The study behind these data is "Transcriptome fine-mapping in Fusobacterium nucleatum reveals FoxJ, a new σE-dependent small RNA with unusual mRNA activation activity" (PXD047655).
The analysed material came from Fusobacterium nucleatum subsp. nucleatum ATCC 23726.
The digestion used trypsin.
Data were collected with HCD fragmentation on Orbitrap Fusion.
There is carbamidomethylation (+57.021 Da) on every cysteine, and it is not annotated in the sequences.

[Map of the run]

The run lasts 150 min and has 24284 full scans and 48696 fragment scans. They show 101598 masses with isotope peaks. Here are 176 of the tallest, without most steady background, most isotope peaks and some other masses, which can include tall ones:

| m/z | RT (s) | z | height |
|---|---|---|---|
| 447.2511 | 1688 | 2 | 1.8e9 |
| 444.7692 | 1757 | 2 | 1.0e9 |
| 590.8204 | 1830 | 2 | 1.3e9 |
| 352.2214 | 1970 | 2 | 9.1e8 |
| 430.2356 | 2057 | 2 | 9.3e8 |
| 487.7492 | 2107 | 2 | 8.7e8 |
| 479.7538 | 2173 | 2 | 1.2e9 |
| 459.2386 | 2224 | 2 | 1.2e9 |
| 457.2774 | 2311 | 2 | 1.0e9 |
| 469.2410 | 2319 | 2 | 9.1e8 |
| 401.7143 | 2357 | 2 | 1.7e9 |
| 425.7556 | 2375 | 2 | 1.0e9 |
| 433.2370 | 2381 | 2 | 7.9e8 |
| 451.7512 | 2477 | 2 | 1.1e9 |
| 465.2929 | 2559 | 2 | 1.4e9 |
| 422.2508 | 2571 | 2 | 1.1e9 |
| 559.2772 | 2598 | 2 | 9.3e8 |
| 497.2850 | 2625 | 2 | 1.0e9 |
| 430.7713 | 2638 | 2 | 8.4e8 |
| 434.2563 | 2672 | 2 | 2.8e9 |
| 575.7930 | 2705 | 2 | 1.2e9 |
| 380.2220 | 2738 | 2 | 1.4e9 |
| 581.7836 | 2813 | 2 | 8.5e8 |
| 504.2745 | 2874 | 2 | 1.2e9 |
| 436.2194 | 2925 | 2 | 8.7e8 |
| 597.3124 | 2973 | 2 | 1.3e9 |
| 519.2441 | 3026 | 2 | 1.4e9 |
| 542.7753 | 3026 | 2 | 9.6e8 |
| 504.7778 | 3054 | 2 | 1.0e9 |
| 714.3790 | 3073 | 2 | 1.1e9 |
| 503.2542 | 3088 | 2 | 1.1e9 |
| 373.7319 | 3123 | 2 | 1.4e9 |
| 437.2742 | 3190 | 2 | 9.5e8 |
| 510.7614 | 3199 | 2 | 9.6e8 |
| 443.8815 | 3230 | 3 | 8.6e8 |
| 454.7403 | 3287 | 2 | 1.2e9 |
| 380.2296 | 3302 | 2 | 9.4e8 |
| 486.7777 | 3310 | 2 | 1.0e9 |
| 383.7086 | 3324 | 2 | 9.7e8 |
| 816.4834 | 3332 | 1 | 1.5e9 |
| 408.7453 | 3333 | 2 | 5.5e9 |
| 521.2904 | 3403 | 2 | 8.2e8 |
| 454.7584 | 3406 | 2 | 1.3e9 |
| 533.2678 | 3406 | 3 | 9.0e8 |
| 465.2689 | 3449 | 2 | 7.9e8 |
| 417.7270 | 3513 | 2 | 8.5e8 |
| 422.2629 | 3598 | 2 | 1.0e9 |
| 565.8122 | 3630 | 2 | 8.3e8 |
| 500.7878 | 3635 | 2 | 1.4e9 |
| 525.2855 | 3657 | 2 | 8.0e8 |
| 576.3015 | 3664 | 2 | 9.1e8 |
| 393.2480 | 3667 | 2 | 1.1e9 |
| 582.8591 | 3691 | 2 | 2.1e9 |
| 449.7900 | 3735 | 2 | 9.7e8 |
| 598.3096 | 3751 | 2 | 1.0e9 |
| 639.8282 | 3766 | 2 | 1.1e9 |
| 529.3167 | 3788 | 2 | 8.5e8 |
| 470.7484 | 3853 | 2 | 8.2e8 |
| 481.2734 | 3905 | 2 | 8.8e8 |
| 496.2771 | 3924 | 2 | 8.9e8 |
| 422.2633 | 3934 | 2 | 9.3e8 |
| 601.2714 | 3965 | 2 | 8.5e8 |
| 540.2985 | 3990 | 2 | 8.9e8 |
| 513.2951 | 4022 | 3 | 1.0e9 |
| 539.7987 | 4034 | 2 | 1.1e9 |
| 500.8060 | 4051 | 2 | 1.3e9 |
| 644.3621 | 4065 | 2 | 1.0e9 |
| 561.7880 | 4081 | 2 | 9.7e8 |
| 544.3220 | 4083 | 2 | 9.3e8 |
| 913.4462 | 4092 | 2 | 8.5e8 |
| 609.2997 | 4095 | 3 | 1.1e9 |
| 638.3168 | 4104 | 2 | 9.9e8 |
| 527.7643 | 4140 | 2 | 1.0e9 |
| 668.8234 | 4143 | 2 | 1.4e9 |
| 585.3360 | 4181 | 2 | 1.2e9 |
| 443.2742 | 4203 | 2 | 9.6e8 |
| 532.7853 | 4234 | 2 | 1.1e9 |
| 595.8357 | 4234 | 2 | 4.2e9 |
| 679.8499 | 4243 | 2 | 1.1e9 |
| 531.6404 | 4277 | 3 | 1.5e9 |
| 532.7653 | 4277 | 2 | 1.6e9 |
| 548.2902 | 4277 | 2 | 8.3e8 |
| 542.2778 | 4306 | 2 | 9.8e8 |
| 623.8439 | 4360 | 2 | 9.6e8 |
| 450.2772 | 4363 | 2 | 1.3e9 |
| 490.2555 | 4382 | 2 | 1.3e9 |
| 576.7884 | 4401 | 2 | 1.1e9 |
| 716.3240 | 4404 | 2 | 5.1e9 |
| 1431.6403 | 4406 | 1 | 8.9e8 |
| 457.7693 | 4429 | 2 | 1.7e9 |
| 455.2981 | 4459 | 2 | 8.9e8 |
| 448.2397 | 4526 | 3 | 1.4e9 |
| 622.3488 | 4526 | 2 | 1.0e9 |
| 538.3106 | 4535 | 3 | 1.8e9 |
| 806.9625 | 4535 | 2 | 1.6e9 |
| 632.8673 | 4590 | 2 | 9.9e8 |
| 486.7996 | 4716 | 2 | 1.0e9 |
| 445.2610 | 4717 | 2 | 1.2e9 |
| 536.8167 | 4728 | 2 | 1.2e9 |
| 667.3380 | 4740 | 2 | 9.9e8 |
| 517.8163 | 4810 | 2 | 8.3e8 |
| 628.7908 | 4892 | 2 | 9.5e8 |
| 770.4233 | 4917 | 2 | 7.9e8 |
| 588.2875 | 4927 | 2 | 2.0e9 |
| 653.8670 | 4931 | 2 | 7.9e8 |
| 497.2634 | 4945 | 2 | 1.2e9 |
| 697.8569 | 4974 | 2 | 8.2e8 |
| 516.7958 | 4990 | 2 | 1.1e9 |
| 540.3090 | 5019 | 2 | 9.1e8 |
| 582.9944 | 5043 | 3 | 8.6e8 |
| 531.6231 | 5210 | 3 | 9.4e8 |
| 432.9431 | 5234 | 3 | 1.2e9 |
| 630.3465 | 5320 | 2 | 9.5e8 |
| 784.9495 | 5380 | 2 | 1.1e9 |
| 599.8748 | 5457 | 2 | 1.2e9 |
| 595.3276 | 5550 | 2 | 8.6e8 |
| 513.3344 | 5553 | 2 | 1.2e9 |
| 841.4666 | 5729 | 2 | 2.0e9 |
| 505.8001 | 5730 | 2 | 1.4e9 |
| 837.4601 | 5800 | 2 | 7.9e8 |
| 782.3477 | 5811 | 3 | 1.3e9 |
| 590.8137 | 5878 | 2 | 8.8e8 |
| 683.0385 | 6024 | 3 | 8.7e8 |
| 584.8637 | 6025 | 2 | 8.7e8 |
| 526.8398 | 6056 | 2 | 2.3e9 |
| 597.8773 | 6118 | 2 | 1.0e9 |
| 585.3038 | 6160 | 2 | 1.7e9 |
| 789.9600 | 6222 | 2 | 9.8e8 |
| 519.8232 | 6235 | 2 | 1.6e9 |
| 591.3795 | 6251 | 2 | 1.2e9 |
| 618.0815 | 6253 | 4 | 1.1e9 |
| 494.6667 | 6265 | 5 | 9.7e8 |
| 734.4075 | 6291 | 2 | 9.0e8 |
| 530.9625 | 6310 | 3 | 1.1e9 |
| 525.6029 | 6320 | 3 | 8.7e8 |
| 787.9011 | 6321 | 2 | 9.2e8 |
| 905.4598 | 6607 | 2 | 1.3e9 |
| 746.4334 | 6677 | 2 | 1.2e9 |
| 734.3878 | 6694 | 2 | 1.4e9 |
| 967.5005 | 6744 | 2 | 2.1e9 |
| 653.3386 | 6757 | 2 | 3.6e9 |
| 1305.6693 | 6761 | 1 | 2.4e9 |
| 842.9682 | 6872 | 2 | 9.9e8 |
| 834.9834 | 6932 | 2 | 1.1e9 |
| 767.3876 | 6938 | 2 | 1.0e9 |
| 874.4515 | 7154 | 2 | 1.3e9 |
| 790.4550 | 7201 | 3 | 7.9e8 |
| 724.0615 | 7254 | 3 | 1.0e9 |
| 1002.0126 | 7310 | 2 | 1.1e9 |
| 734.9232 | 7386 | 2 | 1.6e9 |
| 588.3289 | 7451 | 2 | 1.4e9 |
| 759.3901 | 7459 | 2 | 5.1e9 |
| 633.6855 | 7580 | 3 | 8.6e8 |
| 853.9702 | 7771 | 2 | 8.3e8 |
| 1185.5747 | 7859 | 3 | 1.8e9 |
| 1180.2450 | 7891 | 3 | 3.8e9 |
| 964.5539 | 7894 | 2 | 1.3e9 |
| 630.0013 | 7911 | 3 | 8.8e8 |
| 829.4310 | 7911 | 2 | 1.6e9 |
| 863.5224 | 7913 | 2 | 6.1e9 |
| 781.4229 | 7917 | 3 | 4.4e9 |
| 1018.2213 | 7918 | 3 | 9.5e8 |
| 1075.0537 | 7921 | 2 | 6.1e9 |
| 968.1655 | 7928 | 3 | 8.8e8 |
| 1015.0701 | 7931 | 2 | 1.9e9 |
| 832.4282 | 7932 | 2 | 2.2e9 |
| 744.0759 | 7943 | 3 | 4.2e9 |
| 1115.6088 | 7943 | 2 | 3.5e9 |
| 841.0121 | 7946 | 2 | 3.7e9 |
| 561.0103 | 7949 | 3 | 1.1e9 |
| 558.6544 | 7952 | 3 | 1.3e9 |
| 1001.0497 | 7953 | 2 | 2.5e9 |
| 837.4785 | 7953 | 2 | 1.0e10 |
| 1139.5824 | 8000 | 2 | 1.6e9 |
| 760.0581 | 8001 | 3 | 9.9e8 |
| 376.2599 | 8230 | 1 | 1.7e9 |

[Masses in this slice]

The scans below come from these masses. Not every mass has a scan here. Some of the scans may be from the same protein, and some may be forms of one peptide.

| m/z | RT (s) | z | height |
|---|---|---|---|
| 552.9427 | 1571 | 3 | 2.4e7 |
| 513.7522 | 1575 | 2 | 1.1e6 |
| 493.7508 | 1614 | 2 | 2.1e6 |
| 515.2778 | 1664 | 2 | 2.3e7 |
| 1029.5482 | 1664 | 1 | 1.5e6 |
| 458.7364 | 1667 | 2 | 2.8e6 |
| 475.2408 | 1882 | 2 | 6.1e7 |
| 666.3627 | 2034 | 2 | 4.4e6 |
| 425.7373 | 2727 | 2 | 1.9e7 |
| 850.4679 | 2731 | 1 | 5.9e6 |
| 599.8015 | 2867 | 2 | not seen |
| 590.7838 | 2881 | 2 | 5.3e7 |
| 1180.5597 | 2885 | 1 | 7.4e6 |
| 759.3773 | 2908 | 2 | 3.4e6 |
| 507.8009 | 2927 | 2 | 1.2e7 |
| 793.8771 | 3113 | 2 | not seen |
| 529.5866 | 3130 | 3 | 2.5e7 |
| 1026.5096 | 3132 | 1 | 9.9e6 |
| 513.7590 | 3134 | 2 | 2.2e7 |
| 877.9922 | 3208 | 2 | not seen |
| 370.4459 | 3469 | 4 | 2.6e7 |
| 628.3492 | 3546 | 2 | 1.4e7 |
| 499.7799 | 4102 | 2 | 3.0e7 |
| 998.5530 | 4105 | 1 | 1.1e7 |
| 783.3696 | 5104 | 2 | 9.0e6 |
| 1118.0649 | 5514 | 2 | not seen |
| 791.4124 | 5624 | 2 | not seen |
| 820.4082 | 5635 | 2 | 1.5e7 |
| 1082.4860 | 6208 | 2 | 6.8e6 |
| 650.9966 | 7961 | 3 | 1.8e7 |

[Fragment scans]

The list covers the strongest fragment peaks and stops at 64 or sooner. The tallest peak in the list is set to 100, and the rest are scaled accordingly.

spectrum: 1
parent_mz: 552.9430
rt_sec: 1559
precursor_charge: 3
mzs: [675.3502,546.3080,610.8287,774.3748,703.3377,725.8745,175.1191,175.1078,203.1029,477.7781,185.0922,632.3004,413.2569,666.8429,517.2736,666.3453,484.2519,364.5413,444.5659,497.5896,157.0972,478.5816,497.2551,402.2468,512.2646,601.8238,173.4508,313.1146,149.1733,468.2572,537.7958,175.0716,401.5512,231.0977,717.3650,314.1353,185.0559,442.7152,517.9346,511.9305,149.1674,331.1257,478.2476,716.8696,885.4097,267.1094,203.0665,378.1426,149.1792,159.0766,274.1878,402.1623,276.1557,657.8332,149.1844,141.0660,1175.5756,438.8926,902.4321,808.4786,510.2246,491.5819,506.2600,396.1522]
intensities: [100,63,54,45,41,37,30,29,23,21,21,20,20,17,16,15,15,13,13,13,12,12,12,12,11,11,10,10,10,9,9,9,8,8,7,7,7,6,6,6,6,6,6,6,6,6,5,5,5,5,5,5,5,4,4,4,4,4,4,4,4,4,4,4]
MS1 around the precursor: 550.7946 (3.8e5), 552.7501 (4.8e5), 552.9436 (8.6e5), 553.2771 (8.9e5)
Best candidate: unknown

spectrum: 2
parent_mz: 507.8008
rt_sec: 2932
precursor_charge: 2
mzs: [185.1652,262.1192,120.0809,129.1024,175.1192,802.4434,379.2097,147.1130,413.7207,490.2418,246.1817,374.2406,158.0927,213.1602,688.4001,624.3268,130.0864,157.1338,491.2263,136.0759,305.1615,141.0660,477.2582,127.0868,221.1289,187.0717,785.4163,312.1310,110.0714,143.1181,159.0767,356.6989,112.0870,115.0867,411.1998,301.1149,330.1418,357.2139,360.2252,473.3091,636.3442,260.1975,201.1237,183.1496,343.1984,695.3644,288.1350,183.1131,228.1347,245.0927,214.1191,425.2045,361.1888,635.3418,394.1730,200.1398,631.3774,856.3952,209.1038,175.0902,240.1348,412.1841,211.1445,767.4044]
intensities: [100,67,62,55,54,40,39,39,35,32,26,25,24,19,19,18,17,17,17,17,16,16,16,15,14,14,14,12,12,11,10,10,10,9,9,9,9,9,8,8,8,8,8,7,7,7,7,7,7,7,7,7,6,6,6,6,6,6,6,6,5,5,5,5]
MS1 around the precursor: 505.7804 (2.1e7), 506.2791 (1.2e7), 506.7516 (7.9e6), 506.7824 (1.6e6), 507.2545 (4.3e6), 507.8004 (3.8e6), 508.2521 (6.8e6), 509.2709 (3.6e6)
Best candidate: VINGGTVNIK, 0.55; VINGGTLNVK, 0.40
More than one peptide fits the precursor and some of the fragments.
Protein: Outer membrane autotransporter barrel domain protein (HMPREF0397_1639, D5REK4), if the peptide is right
Fragment assignments (first sequence): y1-H2O 129.1024, y1-NH3 130.0864, y1 147.1130, a2 185.1652, b2 213.1602, y2 260.1975, internal NGGT 330.1418, y3-NH3 357.2139, y3 374.2406, y4 473.3091, y6 631.3774, y7 688.4001, y8-NH3 785.4163, y8 802.4434

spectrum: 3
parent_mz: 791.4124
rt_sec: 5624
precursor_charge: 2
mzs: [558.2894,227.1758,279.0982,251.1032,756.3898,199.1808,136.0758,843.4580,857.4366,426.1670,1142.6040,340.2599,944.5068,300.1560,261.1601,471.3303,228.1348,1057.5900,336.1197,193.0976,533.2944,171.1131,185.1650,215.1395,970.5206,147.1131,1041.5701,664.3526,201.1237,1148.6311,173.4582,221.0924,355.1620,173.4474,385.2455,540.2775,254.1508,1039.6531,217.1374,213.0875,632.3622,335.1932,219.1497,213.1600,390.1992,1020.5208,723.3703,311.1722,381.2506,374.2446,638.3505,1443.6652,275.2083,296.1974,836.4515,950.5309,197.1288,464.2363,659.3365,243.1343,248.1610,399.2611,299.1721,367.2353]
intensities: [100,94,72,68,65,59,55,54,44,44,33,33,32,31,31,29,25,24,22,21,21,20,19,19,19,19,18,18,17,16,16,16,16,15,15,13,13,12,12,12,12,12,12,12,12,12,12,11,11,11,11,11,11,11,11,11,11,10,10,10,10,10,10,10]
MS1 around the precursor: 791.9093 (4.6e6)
Best candidate: DYFVITPNVGVETK, 0.99
Protein: Outer membrane autotransporter barrel domain protein (HMPREF0397_1639, D5REK4)
Fragment assignments: immonium Y 136.0758, y1 147.1131, y2 248.1610, a2 251.1032, b2 279.0982, internal PNV 311.1722, b3 426.1670, y5 533.2944, y6 632.3622, y8 843.4580, y9 944.5068, y10 1057.5900
Another precursor seems to contribute: LILVTAITPTPAGEGK [z=2] - b2 227.1758, b3 340.2599, y4 390.1992, y6 558.2894, y7 659.3365, y8 756.3898, y9 857.4366, y10 970.5206, y12 1142.6040

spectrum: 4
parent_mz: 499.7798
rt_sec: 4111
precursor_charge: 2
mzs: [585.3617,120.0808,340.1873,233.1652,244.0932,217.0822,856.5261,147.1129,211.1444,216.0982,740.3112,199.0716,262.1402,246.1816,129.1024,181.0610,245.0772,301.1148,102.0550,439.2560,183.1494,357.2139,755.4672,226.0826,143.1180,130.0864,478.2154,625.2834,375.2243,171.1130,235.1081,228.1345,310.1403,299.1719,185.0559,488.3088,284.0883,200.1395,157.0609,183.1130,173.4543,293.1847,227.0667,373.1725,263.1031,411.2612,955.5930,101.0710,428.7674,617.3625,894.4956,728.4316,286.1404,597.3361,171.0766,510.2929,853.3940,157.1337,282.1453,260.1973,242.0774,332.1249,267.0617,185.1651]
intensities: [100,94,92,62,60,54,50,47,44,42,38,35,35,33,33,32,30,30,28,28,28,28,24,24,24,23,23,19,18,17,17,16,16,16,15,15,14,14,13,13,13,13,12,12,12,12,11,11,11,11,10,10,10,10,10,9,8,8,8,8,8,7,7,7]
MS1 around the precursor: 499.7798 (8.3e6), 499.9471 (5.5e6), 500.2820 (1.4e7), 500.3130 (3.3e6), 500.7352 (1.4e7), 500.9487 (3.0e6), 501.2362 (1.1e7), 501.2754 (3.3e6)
Best candidate: NEGLPLEVK, 0.99
Protein: Outer membrane autotransporter barrel domain protein (HMPREF0397_1639, D5REK4)
Fragment assignments: immonium E 102.0550, y1-H2O 129.1024, y1-NH3 130.0864, y1 147.1129, a2 216.0982, b2-H2O 226.0826, b2-NH3 227.0667, b2 244.0932, y2 246.1816, b3-NH3 284.0883, y5++ 293.1847, b3 301.1148, internal PLE 340.1873, y3-H2O 357.2139, y3 375.2243, internal PLEV 439.2560, y4 488.3088, y5 585.3617, y7 755.4672
Another precursor seems to contribute: FIDFSEDK [z=2] - y2 262.1402, y4 478.2154, y5 625.2834, y6 740.3112, y7 853.3940

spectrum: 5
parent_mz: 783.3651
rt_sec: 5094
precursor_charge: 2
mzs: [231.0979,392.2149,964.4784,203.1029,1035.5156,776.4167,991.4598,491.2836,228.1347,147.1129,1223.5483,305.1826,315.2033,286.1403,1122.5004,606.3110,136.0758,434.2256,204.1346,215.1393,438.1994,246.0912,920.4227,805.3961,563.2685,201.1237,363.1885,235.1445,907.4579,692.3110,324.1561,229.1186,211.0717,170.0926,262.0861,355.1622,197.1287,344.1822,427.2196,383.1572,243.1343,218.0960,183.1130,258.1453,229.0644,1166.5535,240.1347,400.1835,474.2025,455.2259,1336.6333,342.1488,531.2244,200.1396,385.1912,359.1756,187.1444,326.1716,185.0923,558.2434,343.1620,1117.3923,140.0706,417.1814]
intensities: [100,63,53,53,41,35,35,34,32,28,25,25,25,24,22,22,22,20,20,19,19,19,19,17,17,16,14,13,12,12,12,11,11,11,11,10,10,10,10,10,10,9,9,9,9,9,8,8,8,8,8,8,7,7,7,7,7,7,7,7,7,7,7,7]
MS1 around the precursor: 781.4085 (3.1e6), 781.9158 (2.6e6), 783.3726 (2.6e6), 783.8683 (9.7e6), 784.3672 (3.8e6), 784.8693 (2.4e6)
Best candidate: GDLNMAGMGLDVSTGK, 0.90
Protein: Outer membrane autotransporter barrel domain protein (HMPREF0397_1639, D5REK4)
Fragment assignments: y1 147.1129, y2 204.1346, internal GMG 246.0912, a3 258.1453, b3 286.1403, y3 305.1826, internal DLN 343.1620, internal LNM 359.1756, b4-NH3 383.1572, y4 392.2149, b4 400.1835, internal MGLD 417.1814, internal DLNM 474.2025, y5 491.2836, b5 531.2244, y6 606.3110, y8 776.4167, y9 907.4579, y10 964.4784, y11 1035.5156, y12 1166.5535
Another precursor seems to contribute: TEITMADLEEASEK [z=2] - b2 231.0979, b3 344.1822, y3 363.1885, y4 434.2256, y5 563.2685, y6 692.3110, y7 805.3961, y8 920.4227, y9 991.4598, y10 1122.5004, y11 1223.5483, y12 1336.6333

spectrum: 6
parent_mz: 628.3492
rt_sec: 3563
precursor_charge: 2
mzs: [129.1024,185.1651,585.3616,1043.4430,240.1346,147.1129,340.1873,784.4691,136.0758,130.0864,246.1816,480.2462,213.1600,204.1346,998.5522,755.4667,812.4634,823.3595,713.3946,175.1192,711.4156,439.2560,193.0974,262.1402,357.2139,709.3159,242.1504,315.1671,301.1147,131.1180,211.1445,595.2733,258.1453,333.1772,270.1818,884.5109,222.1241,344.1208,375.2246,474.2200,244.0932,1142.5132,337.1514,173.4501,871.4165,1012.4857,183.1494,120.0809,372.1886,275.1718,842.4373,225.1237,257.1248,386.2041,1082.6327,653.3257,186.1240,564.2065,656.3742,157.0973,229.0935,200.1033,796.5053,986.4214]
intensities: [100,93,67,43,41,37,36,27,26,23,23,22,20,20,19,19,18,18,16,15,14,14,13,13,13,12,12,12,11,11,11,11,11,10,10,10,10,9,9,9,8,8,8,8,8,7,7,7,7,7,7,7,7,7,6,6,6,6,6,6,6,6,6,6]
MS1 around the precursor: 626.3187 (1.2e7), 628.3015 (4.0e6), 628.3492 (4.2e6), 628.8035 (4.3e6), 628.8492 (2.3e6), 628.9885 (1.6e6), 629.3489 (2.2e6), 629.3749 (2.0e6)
Relative to scan 4, the neutral mass is about 257.14 Da heavier. Recurring here: scan 4's y1, y2, y3, y5 and y7.
Best candidate: EKNEGLPLEVK, 0.99
Protein: Outer membrane autotransporter barrel domain protein (HMPREF0397_1639, D5REK4)
Fragment assignments: y1-H2O 129.1024, y1-NH3 130.0864, y1 147.1129, b2-H2O 240.1346, y2 246.1816, b2 258.1453, internal NEG 301.1147, internal PLE 340.1873, y3-H2O 357.2139, b3 372.1886, y3 375.2246, internal PLEV 439.2560, y5 585.3616, b6-H2O 653.3257, y7 755.4667, y8 884.5109, y9 998.5522

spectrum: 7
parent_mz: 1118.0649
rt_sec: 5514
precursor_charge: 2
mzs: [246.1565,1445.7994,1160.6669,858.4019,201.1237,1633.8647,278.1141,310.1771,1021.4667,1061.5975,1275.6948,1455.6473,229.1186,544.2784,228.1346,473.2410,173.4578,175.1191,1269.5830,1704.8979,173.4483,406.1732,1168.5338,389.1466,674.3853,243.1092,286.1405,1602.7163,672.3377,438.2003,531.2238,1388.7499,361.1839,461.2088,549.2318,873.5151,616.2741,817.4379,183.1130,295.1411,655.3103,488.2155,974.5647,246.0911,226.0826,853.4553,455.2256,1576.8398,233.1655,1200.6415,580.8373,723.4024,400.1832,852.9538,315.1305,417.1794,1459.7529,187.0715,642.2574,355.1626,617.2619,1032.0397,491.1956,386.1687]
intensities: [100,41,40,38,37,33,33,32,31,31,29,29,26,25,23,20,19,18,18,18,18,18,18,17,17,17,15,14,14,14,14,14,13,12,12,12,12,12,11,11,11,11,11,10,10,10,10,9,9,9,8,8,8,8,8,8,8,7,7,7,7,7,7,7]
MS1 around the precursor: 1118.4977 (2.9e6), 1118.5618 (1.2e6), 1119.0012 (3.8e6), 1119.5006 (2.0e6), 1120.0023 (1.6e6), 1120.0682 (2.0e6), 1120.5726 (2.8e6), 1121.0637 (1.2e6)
Against scan 5, the neutral mass is about 669.40 Da heavier. Shared peaks include scan 5's b3, b4 and b5. Shifted by that mass: scan 5's y2 to 873.5151 (y8 here), y3 to 974.5647 (y9 here), y4 to 1061.5975 (y10 here), y5 to 1160.6669 (y11 here), y6 to 1275.6948 (y12 here).
Best candidate: GDLNMAGMGLDVSTGK[Methyl]TIVDAR, 0.85; anything else, 0.15
Protein: Outer membrane autotransporter barrel domain protein (HMPREF0397_1639, D5REK4)
Fragment assignments: y1 175.1191, internal DA 187.0715, internal DL-CO 201.1237, internal LN 228.1346, internal DL 229.1186, internal NM 246.0911, y2 246.1565, b3 286.1405, y3 361.1839, b4 400.1832, internal MGLD 417.1794, b5 531.2238, y11++ 580.8373, b7-NH3 642.2574, y6 674.3853, y14++ 723.4024, y16++ 817.4379, y17++ 852.9538, y17++ isotope 853.4553, y8 873.5151, y9 974.5647, y20++ 1032.0397, y10 1061.5975, y11 1160.6669, y12 1275.6948, y14 1445.7994, y15 1576.8398, y16 1633.8647, y17 1704.8979

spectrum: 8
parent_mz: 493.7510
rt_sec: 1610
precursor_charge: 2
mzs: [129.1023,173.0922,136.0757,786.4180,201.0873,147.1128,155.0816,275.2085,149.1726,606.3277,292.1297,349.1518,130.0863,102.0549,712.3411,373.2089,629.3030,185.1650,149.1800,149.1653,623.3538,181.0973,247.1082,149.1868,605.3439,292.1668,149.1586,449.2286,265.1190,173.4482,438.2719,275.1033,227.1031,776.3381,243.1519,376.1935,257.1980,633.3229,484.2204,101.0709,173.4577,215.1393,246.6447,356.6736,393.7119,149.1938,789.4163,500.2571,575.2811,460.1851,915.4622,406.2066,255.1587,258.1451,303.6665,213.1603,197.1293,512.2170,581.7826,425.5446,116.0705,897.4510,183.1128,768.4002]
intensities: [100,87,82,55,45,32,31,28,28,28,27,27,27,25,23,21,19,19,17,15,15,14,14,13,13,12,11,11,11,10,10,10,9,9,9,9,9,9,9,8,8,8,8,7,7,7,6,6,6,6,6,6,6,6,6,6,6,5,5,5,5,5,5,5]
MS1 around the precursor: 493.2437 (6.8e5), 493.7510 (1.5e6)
Best candidate: AEYQGYKK, 0.99
Protein: Outer membrane autotransporter barrel domain protein (HMPREF0397_1639, D5REK4)
Fragment assignments: immonium Q 101.0709, immonium E 102.0549, y1-H2O 129.1023, y1-NH3 130.0863, immonium Y 136.0757, y1 147.1128, a2 173.0922, b2 201.0873, y2-H2O 257.1980, y2 275.2085, internal YQ 292.1297, internal YK 292.1668, y5-NH3++ 303.6665, internal YQG 349.1518, y6++ 393.7119, y3 438.2719, y7-H2O++ 449.2286, internal YQGY 512.2170, y5-NH3 606.3277, y5 623.3538, y6 786.4180, y7-H2O 897.4510, y7 915.4622

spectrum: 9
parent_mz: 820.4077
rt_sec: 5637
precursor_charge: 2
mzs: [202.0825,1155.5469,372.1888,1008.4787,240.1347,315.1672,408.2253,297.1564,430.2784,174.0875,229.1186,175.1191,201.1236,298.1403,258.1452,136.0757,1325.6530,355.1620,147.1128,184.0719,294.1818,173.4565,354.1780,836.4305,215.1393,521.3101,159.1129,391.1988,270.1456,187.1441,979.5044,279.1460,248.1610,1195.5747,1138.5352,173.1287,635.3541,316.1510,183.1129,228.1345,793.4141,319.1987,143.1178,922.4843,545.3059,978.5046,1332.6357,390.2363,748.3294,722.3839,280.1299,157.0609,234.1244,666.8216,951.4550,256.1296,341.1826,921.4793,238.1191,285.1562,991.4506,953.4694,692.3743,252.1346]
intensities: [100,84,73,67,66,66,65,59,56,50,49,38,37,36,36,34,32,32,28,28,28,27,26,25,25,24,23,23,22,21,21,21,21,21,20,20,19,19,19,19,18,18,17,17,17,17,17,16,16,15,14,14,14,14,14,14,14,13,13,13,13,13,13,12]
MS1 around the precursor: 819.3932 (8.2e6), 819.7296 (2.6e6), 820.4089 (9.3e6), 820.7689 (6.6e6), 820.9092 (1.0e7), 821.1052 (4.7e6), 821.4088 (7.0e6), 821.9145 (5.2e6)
Best candidate: NSIGIFGDNSNINFK, 0.99
Protein: Outer membrane autotransporter barrel domain protein (HMPREF0397_1639, D5REK4)
Fragment assignments: y1 147.1128, internal SI-CO 173.1287, a2 174.0875, internal SI-H2O 183.1129, b2-H2O 184.0719, internal SI 201.1236, b2 202.0825, internal NI 228.1345, y2 294.1818, b3-H2O 297.1564, b3-NH3 298.1403, b3 315.1672, b4-H2O 354.1780, b4-NH3 355.1620, b4 372.1888, y3-NH3 391.1988, y3 408.2253, y4 521.3101, y5 635.3541, y6 722.3839, y7 836.4305, y8 951.4550, y9-NH3 991.4506, y9 1008.4787, y10 1155.5469, y12 1325.6530
Another precursor seems to contribute: GSIITLSSVVGLHGNAGQTNYAATK [z=3] - y2 248.1610, b3 258.1452, y3 319.1987, y4 390.2363, y9 953.4694, y12 1195.5747, y13 1332.6357

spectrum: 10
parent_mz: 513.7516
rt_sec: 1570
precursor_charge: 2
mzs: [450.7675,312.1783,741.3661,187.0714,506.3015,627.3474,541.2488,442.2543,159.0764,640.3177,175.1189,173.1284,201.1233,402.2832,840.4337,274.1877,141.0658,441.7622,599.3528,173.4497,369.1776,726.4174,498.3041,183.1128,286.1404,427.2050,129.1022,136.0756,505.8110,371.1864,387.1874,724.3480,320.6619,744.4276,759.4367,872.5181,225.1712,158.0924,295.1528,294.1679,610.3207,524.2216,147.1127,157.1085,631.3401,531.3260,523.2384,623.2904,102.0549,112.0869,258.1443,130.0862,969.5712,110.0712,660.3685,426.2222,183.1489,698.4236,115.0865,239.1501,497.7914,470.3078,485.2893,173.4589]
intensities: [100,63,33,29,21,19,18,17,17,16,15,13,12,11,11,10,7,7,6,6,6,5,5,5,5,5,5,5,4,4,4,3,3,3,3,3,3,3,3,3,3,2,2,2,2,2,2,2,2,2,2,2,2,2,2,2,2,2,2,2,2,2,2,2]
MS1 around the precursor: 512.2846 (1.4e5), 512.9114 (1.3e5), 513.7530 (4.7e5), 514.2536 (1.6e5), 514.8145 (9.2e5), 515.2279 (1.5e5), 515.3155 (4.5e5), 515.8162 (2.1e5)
Best candidate: GEVTVNN[Deamidated]HR, 0.99
Protein: Outer membrane autotransporter barrel domain protein (HMPREF0397_1639, D5REK4)
Fragment assignments: immonium E 102.0549, immonium H 110.0712, immonium R-NH3 112.0869, y1-H2O 157.1085, y1-NH3 158.0924, a2 159.0764, internal VT-CO 173.1284, y1 175.1189, internal VT-H2O 183.1128, b2 187.0714, internal VT 201.1233, a3 258.1443, b3 286.1404, y2-H2O 294.1679, y2-NH3 295.1528, y2 312.1783, y5++ 320.6619, b4-H2O 369.1776, y6++ 371.1864, b4 387.1874, y3 427.2050, y4-H2O 523.2384, y4-NH3 524.2216, y4 541.2488, y5-NH3 623.2904, y5 640.3177, y6 741.3661, y7 840.4337

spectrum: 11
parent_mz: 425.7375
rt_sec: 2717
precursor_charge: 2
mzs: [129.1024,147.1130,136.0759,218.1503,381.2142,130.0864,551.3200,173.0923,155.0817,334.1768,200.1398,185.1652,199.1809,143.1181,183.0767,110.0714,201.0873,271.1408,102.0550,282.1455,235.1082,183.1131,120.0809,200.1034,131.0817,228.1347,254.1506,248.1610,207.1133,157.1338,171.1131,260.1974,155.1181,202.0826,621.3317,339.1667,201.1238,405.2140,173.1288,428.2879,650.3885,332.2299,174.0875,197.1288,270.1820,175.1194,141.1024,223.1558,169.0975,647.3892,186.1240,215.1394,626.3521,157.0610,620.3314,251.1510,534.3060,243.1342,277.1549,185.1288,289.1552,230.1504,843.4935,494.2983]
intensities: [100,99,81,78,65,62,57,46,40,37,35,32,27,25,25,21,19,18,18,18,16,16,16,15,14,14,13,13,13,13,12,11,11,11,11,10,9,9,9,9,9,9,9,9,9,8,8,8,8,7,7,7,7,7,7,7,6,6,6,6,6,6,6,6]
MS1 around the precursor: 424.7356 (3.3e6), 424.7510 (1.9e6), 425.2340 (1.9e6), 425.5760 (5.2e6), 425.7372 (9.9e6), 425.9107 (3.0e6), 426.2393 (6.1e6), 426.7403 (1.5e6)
Best candidate: EAVGIYAK, 0.99
Protein: Outer membrane autotransporter barrel domain protein (HMPREF0397_1639, D5REK4)
Fragment assignments: a1 102.0550, y1-H2O 129.1024, y1-NH3 130.0864, immonium Y 136.0759, internal AV-CO 143.1181, y1 147.1130, internal AV 171.1131, a2 173.0923, b2-H2O 183.0767, y2-H2O 200.1398, b2 201.0873, y2-NH3 201.1238, internal YA-CO 207.1133, y2 218.1503, internal AVG 228.1347, internal YA 235.1082, internal VGI 270.1820, internal IY 277.1549, b3-H2O 282.1455, internal GIY 334.1768, b4-H2O 339.1667, y3 381.2142, internal GIYA 405.2140, y4 494.2983, y5 551.3200, y6 650.3885

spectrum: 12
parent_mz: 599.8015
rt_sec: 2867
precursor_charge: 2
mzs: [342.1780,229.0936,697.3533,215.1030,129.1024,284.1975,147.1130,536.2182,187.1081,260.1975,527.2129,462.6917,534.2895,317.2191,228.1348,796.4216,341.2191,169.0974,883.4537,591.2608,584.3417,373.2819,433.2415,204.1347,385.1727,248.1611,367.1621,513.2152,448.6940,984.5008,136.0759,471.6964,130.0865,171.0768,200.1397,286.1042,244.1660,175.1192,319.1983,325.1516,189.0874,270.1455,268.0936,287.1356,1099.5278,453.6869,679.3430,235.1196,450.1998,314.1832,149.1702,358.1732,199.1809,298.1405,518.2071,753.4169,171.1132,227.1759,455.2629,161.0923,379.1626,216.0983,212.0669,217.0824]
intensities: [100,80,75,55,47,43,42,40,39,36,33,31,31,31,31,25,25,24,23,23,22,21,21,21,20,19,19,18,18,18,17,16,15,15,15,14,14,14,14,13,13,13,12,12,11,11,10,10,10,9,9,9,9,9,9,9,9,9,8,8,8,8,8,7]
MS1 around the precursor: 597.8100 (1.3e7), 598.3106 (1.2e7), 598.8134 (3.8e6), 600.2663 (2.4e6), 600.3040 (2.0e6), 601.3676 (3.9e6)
Best candidate: VDTSVYTNATK, 0.99
Protein: Outer membrane autotransporter barrel domain protein (HMPREF0397_1639, D5REK4)
Fragment assignments: y1-H2O 129.1024, y1-NH3 130.0865, immonium Y 136.0759, y1 147.1130, a2 187.1081, b2 215.1030, y2 248.1611, internal TNA 287.1356, b3-H2O 298.1405, y3 319.1983, internal YTN 379.1626, b4-H2O 385.1727, y4 433.2415, internal YTNA 450.1998, y5 534.2895, y6-H2O 679.3430, y6 697.3533, y7 796.4216, y8 883.4537, y9 984.5008, y10 1099.5278

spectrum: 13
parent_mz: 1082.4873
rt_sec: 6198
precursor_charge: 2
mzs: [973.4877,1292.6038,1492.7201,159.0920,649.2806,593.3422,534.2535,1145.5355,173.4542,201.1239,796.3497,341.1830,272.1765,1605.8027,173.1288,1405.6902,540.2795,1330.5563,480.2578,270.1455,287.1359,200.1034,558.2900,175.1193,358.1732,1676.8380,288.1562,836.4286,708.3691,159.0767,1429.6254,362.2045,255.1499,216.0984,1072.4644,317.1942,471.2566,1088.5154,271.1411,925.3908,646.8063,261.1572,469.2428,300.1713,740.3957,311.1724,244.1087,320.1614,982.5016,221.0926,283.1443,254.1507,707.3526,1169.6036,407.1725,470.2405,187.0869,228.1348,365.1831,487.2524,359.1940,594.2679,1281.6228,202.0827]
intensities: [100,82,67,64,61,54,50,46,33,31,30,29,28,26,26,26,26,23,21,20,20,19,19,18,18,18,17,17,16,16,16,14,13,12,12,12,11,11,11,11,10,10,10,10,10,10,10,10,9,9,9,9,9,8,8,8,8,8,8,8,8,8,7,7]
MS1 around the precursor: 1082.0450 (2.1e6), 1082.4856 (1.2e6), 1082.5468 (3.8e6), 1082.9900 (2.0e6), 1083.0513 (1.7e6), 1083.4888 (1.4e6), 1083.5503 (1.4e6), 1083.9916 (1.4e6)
Best candidate: YGWSAGIVGSNFEFN[Deamidated]GDTNK, 0.99
Protein: Outer membrane autotransporter barrel domain protein (HMPREF0397_1639, D5REK4)
Fragment assignments: immonium W 159.0920, internal SAG 216.0984, b2 221.0926, y2 261.1572, internal VGSN 358.1732, y3 362.2045, b3 407.1725, y5 534.2535, y6 649.2806, y7 796.3497, y8 925.3908, y9 1072.4644, y12 1330.5563, y13 1429.6254

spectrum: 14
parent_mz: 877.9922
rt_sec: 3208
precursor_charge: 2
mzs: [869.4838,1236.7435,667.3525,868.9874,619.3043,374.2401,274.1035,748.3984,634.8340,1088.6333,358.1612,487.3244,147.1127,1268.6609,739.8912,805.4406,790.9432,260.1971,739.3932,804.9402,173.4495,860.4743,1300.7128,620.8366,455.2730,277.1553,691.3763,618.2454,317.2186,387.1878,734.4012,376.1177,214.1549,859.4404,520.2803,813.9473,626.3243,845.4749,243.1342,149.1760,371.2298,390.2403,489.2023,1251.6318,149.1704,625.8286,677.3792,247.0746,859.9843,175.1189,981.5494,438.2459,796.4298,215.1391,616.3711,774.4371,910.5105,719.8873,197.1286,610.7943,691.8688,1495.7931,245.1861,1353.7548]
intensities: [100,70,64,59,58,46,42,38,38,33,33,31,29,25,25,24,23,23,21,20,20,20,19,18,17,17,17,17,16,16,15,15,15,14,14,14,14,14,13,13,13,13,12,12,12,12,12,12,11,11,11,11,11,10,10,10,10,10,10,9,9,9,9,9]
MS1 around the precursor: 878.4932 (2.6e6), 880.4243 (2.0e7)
Best candidate: QIGRPDTK[Methyl]ASAELGGIK, 0.90
Protein: Outer membrane autotransporter barrel domain protein (HMPREF0397_1639, D5REK4)
Fragment assignments: y1 147.1127, a2 214.1549, internal EL-CO 215.1391, internal EL 243.1342, y2 260.1971, y3 317.2186, y4 374.2401, b4-NH3 438.2459, b4 455.2730, y5 487.3244, y6 616.3711, b12-H2O++ 625.8286, b12-NH3++ 626.3243, b12++ 634.8340, b6 667.3525, b13++ 691.3763, b14++ 719.8873, b15-H2O++ 739.3932, b15-NH3++ 739.8912, b15++ 748.3984, y8 774.4371, b16-NH3++ 796.4298, b16++ 804.9402, b16++ isotope 805.4406, y9 845.4749, parent-H2O++ 868.9874, parent-NH3++ 869.4838, b8 910.5105, b9 981.5494, y11 1088.6333, b12-NH3 1251.6318, b12 1268.6609, y13 1300.7128, b15 1495.7931

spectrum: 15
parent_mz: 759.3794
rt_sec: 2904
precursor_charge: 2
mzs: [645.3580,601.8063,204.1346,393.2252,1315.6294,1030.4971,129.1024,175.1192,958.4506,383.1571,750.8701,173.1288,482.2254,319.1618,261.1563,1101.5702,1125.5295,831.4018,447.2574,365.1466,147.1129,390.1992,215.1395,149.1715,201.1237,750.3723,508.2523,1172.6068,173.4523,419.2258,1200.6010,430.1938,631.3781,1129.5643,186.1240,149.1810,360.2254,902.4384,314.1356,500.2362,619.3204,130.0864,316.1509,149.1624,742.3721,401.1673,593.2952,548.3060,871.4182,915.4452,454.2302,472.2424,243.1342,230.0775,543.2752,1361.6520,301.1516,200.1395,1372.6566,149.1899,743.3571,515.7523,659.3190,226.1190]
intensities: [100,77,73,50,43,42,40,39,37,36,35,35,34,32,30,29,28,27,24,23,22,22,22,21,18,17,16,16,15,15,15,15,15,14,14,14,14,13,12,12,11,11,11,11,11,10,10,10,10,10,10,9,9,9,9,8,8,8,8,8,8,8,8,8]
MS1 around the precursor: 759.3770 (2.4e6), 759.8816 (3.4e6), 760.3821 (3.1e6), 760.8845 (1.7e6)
Best candidate: SLDNISSHRDFAR, 0.99
Protein: Outer membrane autotransporter barrel domain protein (HMPREF0397_1639, D5REK4)
Fragment assignments: a2 173.1288, y1 175.1192, b2 201.1237, b3 316.1509, y3 393.2252, b4 430.1938, y4 508.2523, b5 543.2752, y10-NH3++ 593.2952, y10++ 601.8063, y11++ 659.3190, parent-H2O++ 750.3723, parent-NH3++ 750.8701, y7-NH3 871.4182, y8-NH3 958.4506, b10 1125.5295

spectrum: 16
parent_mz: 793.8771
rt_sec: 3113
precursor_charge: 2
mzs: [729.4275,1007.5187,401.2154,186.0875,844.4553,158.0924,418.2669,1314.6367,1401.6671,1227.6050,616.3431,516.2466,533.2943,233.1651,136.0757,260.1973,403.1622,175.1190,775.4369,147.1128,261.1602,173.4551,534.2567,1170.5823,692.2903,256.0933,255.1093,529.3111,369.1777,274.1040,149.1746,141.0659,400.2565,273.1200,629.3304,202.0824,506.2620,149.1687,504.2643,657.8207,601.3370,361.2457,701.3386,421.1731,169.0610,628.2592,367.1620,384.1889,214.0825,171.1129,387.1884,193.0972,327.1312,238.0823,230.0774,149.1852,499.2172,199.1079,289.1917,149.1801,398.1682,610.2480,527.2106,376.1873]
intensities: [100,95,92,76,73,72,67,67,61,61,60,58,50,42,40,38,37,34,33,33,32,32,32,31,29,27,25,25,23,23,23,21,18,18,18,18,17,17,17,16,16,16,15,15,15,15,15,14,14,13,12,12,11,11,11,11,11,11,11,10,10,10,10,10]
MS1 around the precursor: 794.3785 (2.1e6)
Best candidate: NASSGYYDLSKPER, 0.99
Protein: Outer membrane autotransporter barrel domain protein (HMPREF0397_1639, D5REK4)
Fragment assignments: immonium Y 136.0757, a2 158.0924, b2-NH3 169.0610, y1 175.1190, b2 186.0875, b3-H2O 255.1093, b3-NH3 256.0933, b3 273.1200, y3-NH3 384.1889, y3 401.2154, y8++ 504.2643, y4 529.3111, y5 616.3431, y11++ 657.8207, y12++ 701.3386, y6 729.4275, y7 844.4553, y8 1007.5187, y9 1170.5823, y10 1227.6050, y11 1314.6367, y12 1401.6671

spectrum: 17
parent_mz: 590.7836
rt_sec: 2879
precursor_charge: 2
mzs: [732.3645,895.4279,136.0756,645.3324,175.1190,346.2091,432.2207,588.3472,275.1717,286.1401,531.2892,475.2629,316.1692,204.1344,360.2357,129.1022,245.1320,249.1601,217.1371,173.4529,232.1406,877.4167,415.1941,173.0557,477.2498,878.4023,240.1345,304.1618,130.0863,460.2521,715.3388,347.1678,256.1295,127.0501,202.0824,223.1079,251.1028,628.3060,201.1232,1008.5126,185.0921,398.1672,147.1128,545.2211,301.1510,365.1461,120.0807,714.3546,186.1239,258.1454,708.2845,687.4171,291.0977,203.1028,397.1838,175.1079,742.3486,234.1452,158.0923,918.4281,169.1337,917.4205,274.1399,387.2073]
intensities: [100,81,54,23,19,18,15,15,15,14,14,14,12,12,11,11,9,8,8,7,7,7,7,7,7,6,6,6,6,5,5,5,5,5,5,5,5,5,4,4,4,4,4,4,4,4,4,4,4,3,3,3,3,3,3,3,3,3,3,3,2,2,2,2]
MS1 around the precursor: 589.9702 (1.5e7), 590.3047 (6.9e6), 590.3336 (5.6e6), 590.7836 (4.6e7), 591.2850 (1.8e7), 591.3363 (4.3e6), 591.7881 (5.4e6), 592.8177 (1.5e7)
Best candidate: GDIYSNVQER, 0.99
Protein: Outer membrane autotransporter barrel domain protein (HMPREF0397_1639, D5REK4)
Fragment assignments: immonium Y 136.0756, y1-NH3 158.0923, b2 173.0557, y1 175.1190, internal SN 202.0824, internal YS-CO 223.1079, internal YS 251.1028, a3 258.1454, b3 286.1401, internal SNV 301.1510, y2 304.1618, internal YSN 365.1461, y3-NH3 415.1941, y3 432.2207, y4 531.2892, y5-NH3 628.3060, y5 645.3324, y6-H2O 714.3546, y6-NH3 715.3388, y6 732.3645, y7-NH3 878.4023, y7 895.4279, y8 1008.5126

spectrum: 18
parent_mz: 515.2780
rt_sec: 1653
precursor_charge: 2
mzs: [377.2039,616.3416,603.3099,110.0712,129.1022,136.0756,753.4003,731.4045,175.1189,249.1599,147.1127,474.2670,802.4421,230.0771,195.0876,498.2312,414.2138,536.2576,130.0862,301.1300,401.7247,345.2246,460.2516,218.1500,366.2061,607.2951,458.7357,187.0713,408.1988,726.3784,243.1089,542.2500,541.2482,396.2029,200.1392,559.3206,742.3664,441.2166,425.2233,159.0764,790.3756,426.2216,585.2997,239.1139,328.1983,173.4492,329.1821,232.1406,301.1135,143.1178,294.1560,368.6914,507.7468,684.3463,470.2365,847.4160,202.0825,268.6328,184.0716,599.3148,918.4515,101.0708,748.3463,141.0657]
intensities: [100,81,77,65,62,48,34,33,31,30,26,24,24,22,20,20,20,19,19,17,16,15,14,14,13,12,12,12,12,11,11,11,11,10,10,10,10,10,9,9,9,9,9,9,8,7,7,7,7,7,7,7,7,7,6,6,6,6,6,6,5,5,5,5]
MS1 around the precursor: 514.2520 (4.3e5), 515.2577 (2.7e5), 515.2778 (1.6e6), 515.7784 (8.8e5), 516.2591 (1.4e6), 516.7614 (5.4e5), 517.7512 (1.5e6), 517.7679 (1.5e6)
Best candidate: LYHGVNQAK, 0.99
Protein: Outer membrane autotransporter barrel domain protein (HMPREF0397_1639, D5REK4)
Fragment assignments: immonium Q 101.0708, immonium H 110.0712, y1-H2O 129.1022, y1-NH3 130.0862, immonium Y 136.0756, y1 147.1127, internal HG 195.0876, y2-H2O 200.1392, y2 218.1500, internal NQ 243.1089, a2 249.1599, internal HGV 294.1560, internal YH 301.1300, y3-H2O 328.1983, y3-NH3 329.1821, y7-NH3++ 368.6914, y7++ 377.2039, b3-H2O 396.2029, internal HGVN 408.1988, b3 414.2138, y8++ 458.7357, y4 460.2516, y5 559.3206, y6-NH3 599.3148, y6 616.3416, b6 684.3463, y7 753.4003
Another precursor seems to contribute: NDAKEELGR [z=2] - y1 175.1189, b2 230.0771, y2 232.1406, b3 301.1135, y3 345.2246, y4 474.2670, y5 603.3099, y6 731.4045, y7 802.4421

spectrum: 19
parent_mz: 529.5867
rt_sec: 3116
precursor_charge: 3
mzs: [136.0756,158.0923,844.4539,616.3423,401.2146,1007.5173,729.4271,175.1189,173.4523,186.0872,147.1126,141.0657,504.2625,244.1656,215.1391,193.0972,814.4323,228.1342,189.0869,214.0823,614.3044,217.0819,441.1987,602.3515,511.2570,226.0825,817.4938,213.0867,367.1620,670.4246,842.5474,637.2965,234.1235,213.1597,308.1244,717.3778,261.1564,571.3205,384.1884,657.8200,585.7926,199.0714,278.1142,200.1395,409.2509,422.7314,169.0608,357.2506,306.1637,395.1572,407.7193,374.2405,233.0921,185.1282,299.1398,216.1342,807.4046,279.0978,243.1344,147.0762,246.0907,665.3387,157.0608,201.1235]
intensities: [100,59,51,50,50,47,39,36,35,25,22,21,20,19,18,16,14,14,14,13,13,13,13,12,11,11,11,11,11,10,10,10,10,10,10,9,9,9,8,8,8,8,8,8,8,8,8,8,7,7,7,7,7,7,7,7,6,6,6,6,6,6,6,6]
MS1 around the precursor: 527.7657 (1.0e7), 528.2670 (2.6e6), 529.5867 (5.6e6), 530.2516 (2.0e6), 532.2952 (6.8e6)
Same neutral mass as scan 16, at another charge and at about the same time. Shared peaks include scan 16's y1, y3, y5, y6, y7, y8, y8++ and y11++.
Best candidate: NASSGYYDLSKPER, 0.99
Protein: Outer membrane autotransporter barrel domain protein (HMPREF0397_1639, D5REK4)
Fragment assignments: immonium Y 136.0756, a2 158.0923, b2-NH3 169.0608, y1 175.1189, b2 186.0872, internal LS 201.1235, internal SK 216.1342, internal YD 279.0978, internal SGY 308.1244, y3-NH3 384.1884, internal SSGY 395.1572, y3 401.2146, y7++ 422.7314, y8++ 504.2625, y9++ 585.7926, y10++ 614.3044, y5 616.3423, y11++ 657.8200, y6 729.4271, y7 844.4539, y8 1007.5173

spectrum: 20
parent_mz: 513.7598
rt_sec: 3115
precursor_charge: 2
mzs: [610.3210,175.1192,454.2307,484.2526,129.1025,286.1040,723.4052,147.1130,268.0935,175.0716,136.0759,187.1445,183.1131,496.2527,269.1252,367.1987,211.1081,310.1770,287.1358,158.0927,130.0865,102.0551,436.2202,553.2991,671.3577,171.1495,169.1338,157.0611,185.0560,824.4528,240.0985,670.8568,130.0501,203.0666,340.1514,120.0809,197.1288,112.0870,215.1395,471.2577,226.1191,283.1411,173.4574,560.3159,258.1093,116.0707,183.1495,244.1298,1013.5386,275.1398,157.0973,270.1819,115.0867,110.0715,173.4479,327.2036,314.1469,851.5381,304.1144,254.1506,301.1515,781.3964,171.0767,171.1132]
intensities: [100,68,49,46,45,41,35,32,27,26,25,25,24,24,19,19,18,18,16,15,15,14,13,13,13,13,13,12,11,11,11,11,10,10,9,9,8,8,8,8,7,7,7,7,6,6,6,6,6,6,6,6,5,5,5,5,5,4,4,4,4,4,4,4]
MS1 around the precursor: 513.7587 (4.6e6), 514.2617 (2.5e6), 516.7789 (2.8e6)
Best candidate: DSTLGVSGYK, 0.99
Protein: Outer membrane autotransporter barrel domain protein (HMPREF0397_1639, D5REK4)
Fragment assignments: y1-H2O 129.1025, y1-NH3 130.0865, immonium Y 136.0759, y1 147.1130, internal GV 157.0973, internal LG 171.1132, a2 175.0716, b2-H2O 185.0560, internal TL-CO 187.1445, internal TL-H2O 197.1288, b2 203.0666, internal TL 215.1395, internal GVS-H2O 226.1191, internal GVS 244.1298, internal LGV 270.1819, b3-H2O 286.1040, internal GVSG 301.1515, b3 304.1144, y2 310.1770, y3 367.1987, y4-H2O 436.2202, y4 454.2307, y5 553.2991, y6 610.3210, y7 723.4052, y8 824.4528

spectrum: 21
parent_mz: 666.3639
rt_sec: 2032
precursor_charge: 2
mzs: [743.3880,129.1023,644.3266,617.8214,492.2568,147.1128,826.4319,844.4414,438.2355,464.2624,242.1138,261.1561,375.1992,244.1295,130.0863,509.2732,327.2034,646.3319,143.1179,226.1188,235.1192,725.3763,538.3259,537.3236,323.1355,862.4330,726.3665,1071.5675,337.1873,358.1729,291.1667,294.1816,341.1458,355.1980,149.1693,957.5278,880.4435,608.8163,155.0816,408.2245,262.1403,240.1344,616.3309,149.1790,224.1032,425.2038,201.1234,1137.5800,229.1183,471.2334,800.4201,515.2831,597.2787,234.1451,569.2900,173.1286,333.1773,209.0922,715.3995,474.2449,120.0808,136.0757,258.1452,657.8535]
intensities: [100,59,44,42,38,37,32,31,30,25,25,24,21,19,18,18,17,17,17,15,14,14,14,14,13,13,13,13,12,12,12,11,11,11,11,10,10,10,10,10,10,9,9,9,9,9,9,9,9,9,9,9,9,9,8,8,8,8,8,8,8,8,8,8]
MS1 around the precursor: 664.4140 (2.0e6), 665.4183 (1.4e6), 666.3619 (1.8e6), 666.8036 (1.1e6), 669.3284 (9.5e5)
Best candidate: none found

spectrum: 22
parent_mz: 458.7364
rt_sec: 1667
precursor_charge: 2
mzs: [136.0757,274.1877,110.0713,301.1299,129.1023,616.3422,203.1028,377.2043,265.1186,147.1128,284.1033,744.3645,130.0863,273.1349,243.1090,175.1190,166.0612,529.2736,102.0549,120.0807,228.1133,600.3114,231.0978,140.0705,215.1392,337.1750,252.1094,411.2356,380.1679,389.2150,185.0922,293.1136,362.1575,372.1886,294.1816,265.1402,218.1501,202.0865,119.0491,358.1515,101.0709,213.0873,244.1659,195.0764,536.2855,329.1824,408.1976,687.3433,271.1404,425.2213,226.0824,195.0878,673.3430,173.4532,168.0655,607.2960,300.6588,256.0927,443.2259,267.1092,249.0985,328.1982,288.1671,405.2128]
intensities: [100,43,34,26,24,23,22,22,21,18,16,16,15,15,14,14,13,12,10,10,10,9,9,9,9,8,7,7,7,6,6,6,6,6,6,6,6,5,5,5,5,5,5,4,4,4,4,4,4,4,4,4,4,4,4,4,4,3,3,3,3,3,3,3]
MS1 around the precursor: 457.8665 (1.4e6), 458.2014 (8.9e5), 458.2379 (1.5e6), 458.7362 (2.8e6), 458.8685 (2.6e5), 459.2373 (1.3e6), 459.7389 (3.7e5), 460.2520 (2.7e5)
Relative to scan 18, the neutral mass is about 113.08 Da lighter. The peaks in common include that scan's y1, y2, y6 and y7++. Moved by the same mass: scan 18's b3 to 301.1299 (b2 here).
Best candidate: YHGVNQAK, 0.98
Protein: Outer membrane autotransporter barrel domain protein (HMPREF0397_1639, D5REK4)
Fragment assignments: immonium Q 101.0709, immonium H 110.0713, y1-H2O 129.1023, y1-NH3 130.0863, immonium Y 136.0757, y1 147.1128, y2 218.1501, internal GVN 271.1404, a2 273.1349, b2 301.1299, y3-H2O 328.1982, y3-NH3 329.1824, b3 358.1515, y7++ 377.2043, internal HGVN 408.1976, y4-NH3 443.2259, y6 616.3422

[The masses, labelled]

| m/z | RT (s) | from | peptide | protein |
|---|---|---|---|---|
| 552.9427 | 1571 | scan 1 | unknown | - |
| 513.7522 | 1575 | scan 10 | GEVTVNN[Deamidated]HR | Outer membrane autotransporter barrel domain protein (D5REK4) |
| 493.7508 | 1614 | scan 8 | AEYQGYKK | Outer membrane autotransporter barrel domain protein (D5REK4) |
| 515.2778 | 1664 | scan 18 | LYHGVNQAK | Outer membrane autotransporter barrel domain protein (D5REK4) |
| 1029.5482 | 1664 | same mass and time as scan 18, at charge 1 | LYHGVNQAK | Outer membrane autotransporter barrel domain protein (D5REK4) |
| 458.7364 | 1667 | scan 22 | YHGVNQAK | Outer membrane autotransporter barrel domain protein (D5REK4) |
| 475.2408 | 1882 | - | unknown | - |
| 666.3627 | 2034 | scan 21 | unknown | - |
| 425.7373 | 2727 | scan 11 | EAVGIYAK | Outer membrane autotransporter barrel domain protein (D5REK4) |
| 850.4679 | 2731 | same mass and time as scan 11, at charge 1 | EAVGIYAK | Outer membrane autotransporter barrel domain protein (D5REK4) |
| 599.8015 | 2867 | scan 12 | VDTSVYTNATK | Outer membrane autotransporter barrel domain protein (D5REK4) |
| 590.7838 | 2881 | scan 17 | GDIYSNVQER | Outer membrane autotransporter barrel domain protein (D5REK4) |
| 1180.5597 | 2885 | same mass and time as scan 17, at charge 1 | GDIYSNVQER | Outer membrane autotransporter barrel domain protein (D5REK4) |
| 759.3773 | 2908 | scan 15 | SLDNISSHRDFAR | Outer membrane autotransporter barrel domain protein (D5REK4) |
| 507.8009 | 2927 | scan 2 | VINGGTVNIK (uncertain) | Outer membrane autotransporter barrel domain protein (D5REK4), if the peptide is right |
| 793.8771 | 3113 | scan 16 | NASSGYYDLSKPER | Outer membrane autotransporter barrel domain protein (D5REK4) |
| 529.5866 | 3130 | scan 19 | NASSGYYDLSKPER | Outer membrane autotransporter barrel domain protein (D5REK4) |
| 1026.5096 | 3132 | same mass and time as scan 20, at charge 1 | DSTLGVSGYK | Outer membrane autotransporter barrel domain protein (D5REK4) |
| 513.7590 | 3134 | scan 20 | DSTLGVSGYK | Outer membrane autotransporter barrel domain protein (D5REK4) |
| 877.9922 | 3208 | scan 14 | QIGRPDTK[Methyl]ASAELGGIK | Outer membrane autotransporter barrel domain protein (D5REK4) |
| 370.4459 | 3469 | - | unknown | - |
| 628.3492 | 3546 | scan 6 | EKNEGLPLEVK | Outer membrane autotransporter barrel domain protein (D5REK4) |
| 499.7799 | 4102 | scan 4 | NEGLPLEVK | Outer membrane autotransporter barrel domain protein (D5REK4) |
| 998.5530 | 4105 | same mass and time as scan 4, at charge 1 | NEGLPLEVK | Outer membrane autotransporter barrel domain protein (D5REK4) |
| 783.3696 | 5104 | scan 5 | GDLNMAGMGLDVSTGK | Outer membrane autotransporter barrel domain protein (D5REK4) |
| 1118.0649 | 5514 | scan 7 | GDLNMAGMGLDVSTGK[Methyl]TIVDAR | Outer membrane autotransporter barrel domain protein (D5REK4) |
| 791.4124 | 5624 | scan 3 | DYFVITPNVGVETK | Outer membrane autotransporter barrel domain protein (D5REK4) |
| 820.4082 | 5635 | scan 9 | NSIGIFGDNSNINFK | Outer membrane autotransporter barrel domain protein (D5REK4) |
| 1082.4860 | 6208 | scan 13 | YGWSAGIVGSNFEFN[Deamidated]GDTNK | Outer membrane autotransporter barrel domain protein (D5REK4) |
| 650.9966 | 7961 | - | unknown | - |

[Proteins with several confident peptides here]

- Scans 3, 4, 5, 6, 7, 8, 9, 10, 11, 12, 13, 14, 15, 16, 17, 18, 19, 20 and 22: 18 peptides of Outer membrane autotransporter barrel domain protein (HMPREF0397_1639, D5REK4). These scans cover residues 2786-2793, 2823-2837, 2898-2908, 2959-2975, 2998-3019, 3123-3135, 3142-3151, 3190-3199, 3220-3239, 3273-3281, 3340-3350, 3353-3366, 3392-3400, 3403-3416 and 3441-3448 of its 3461 residues. Scan 2 may belong here too.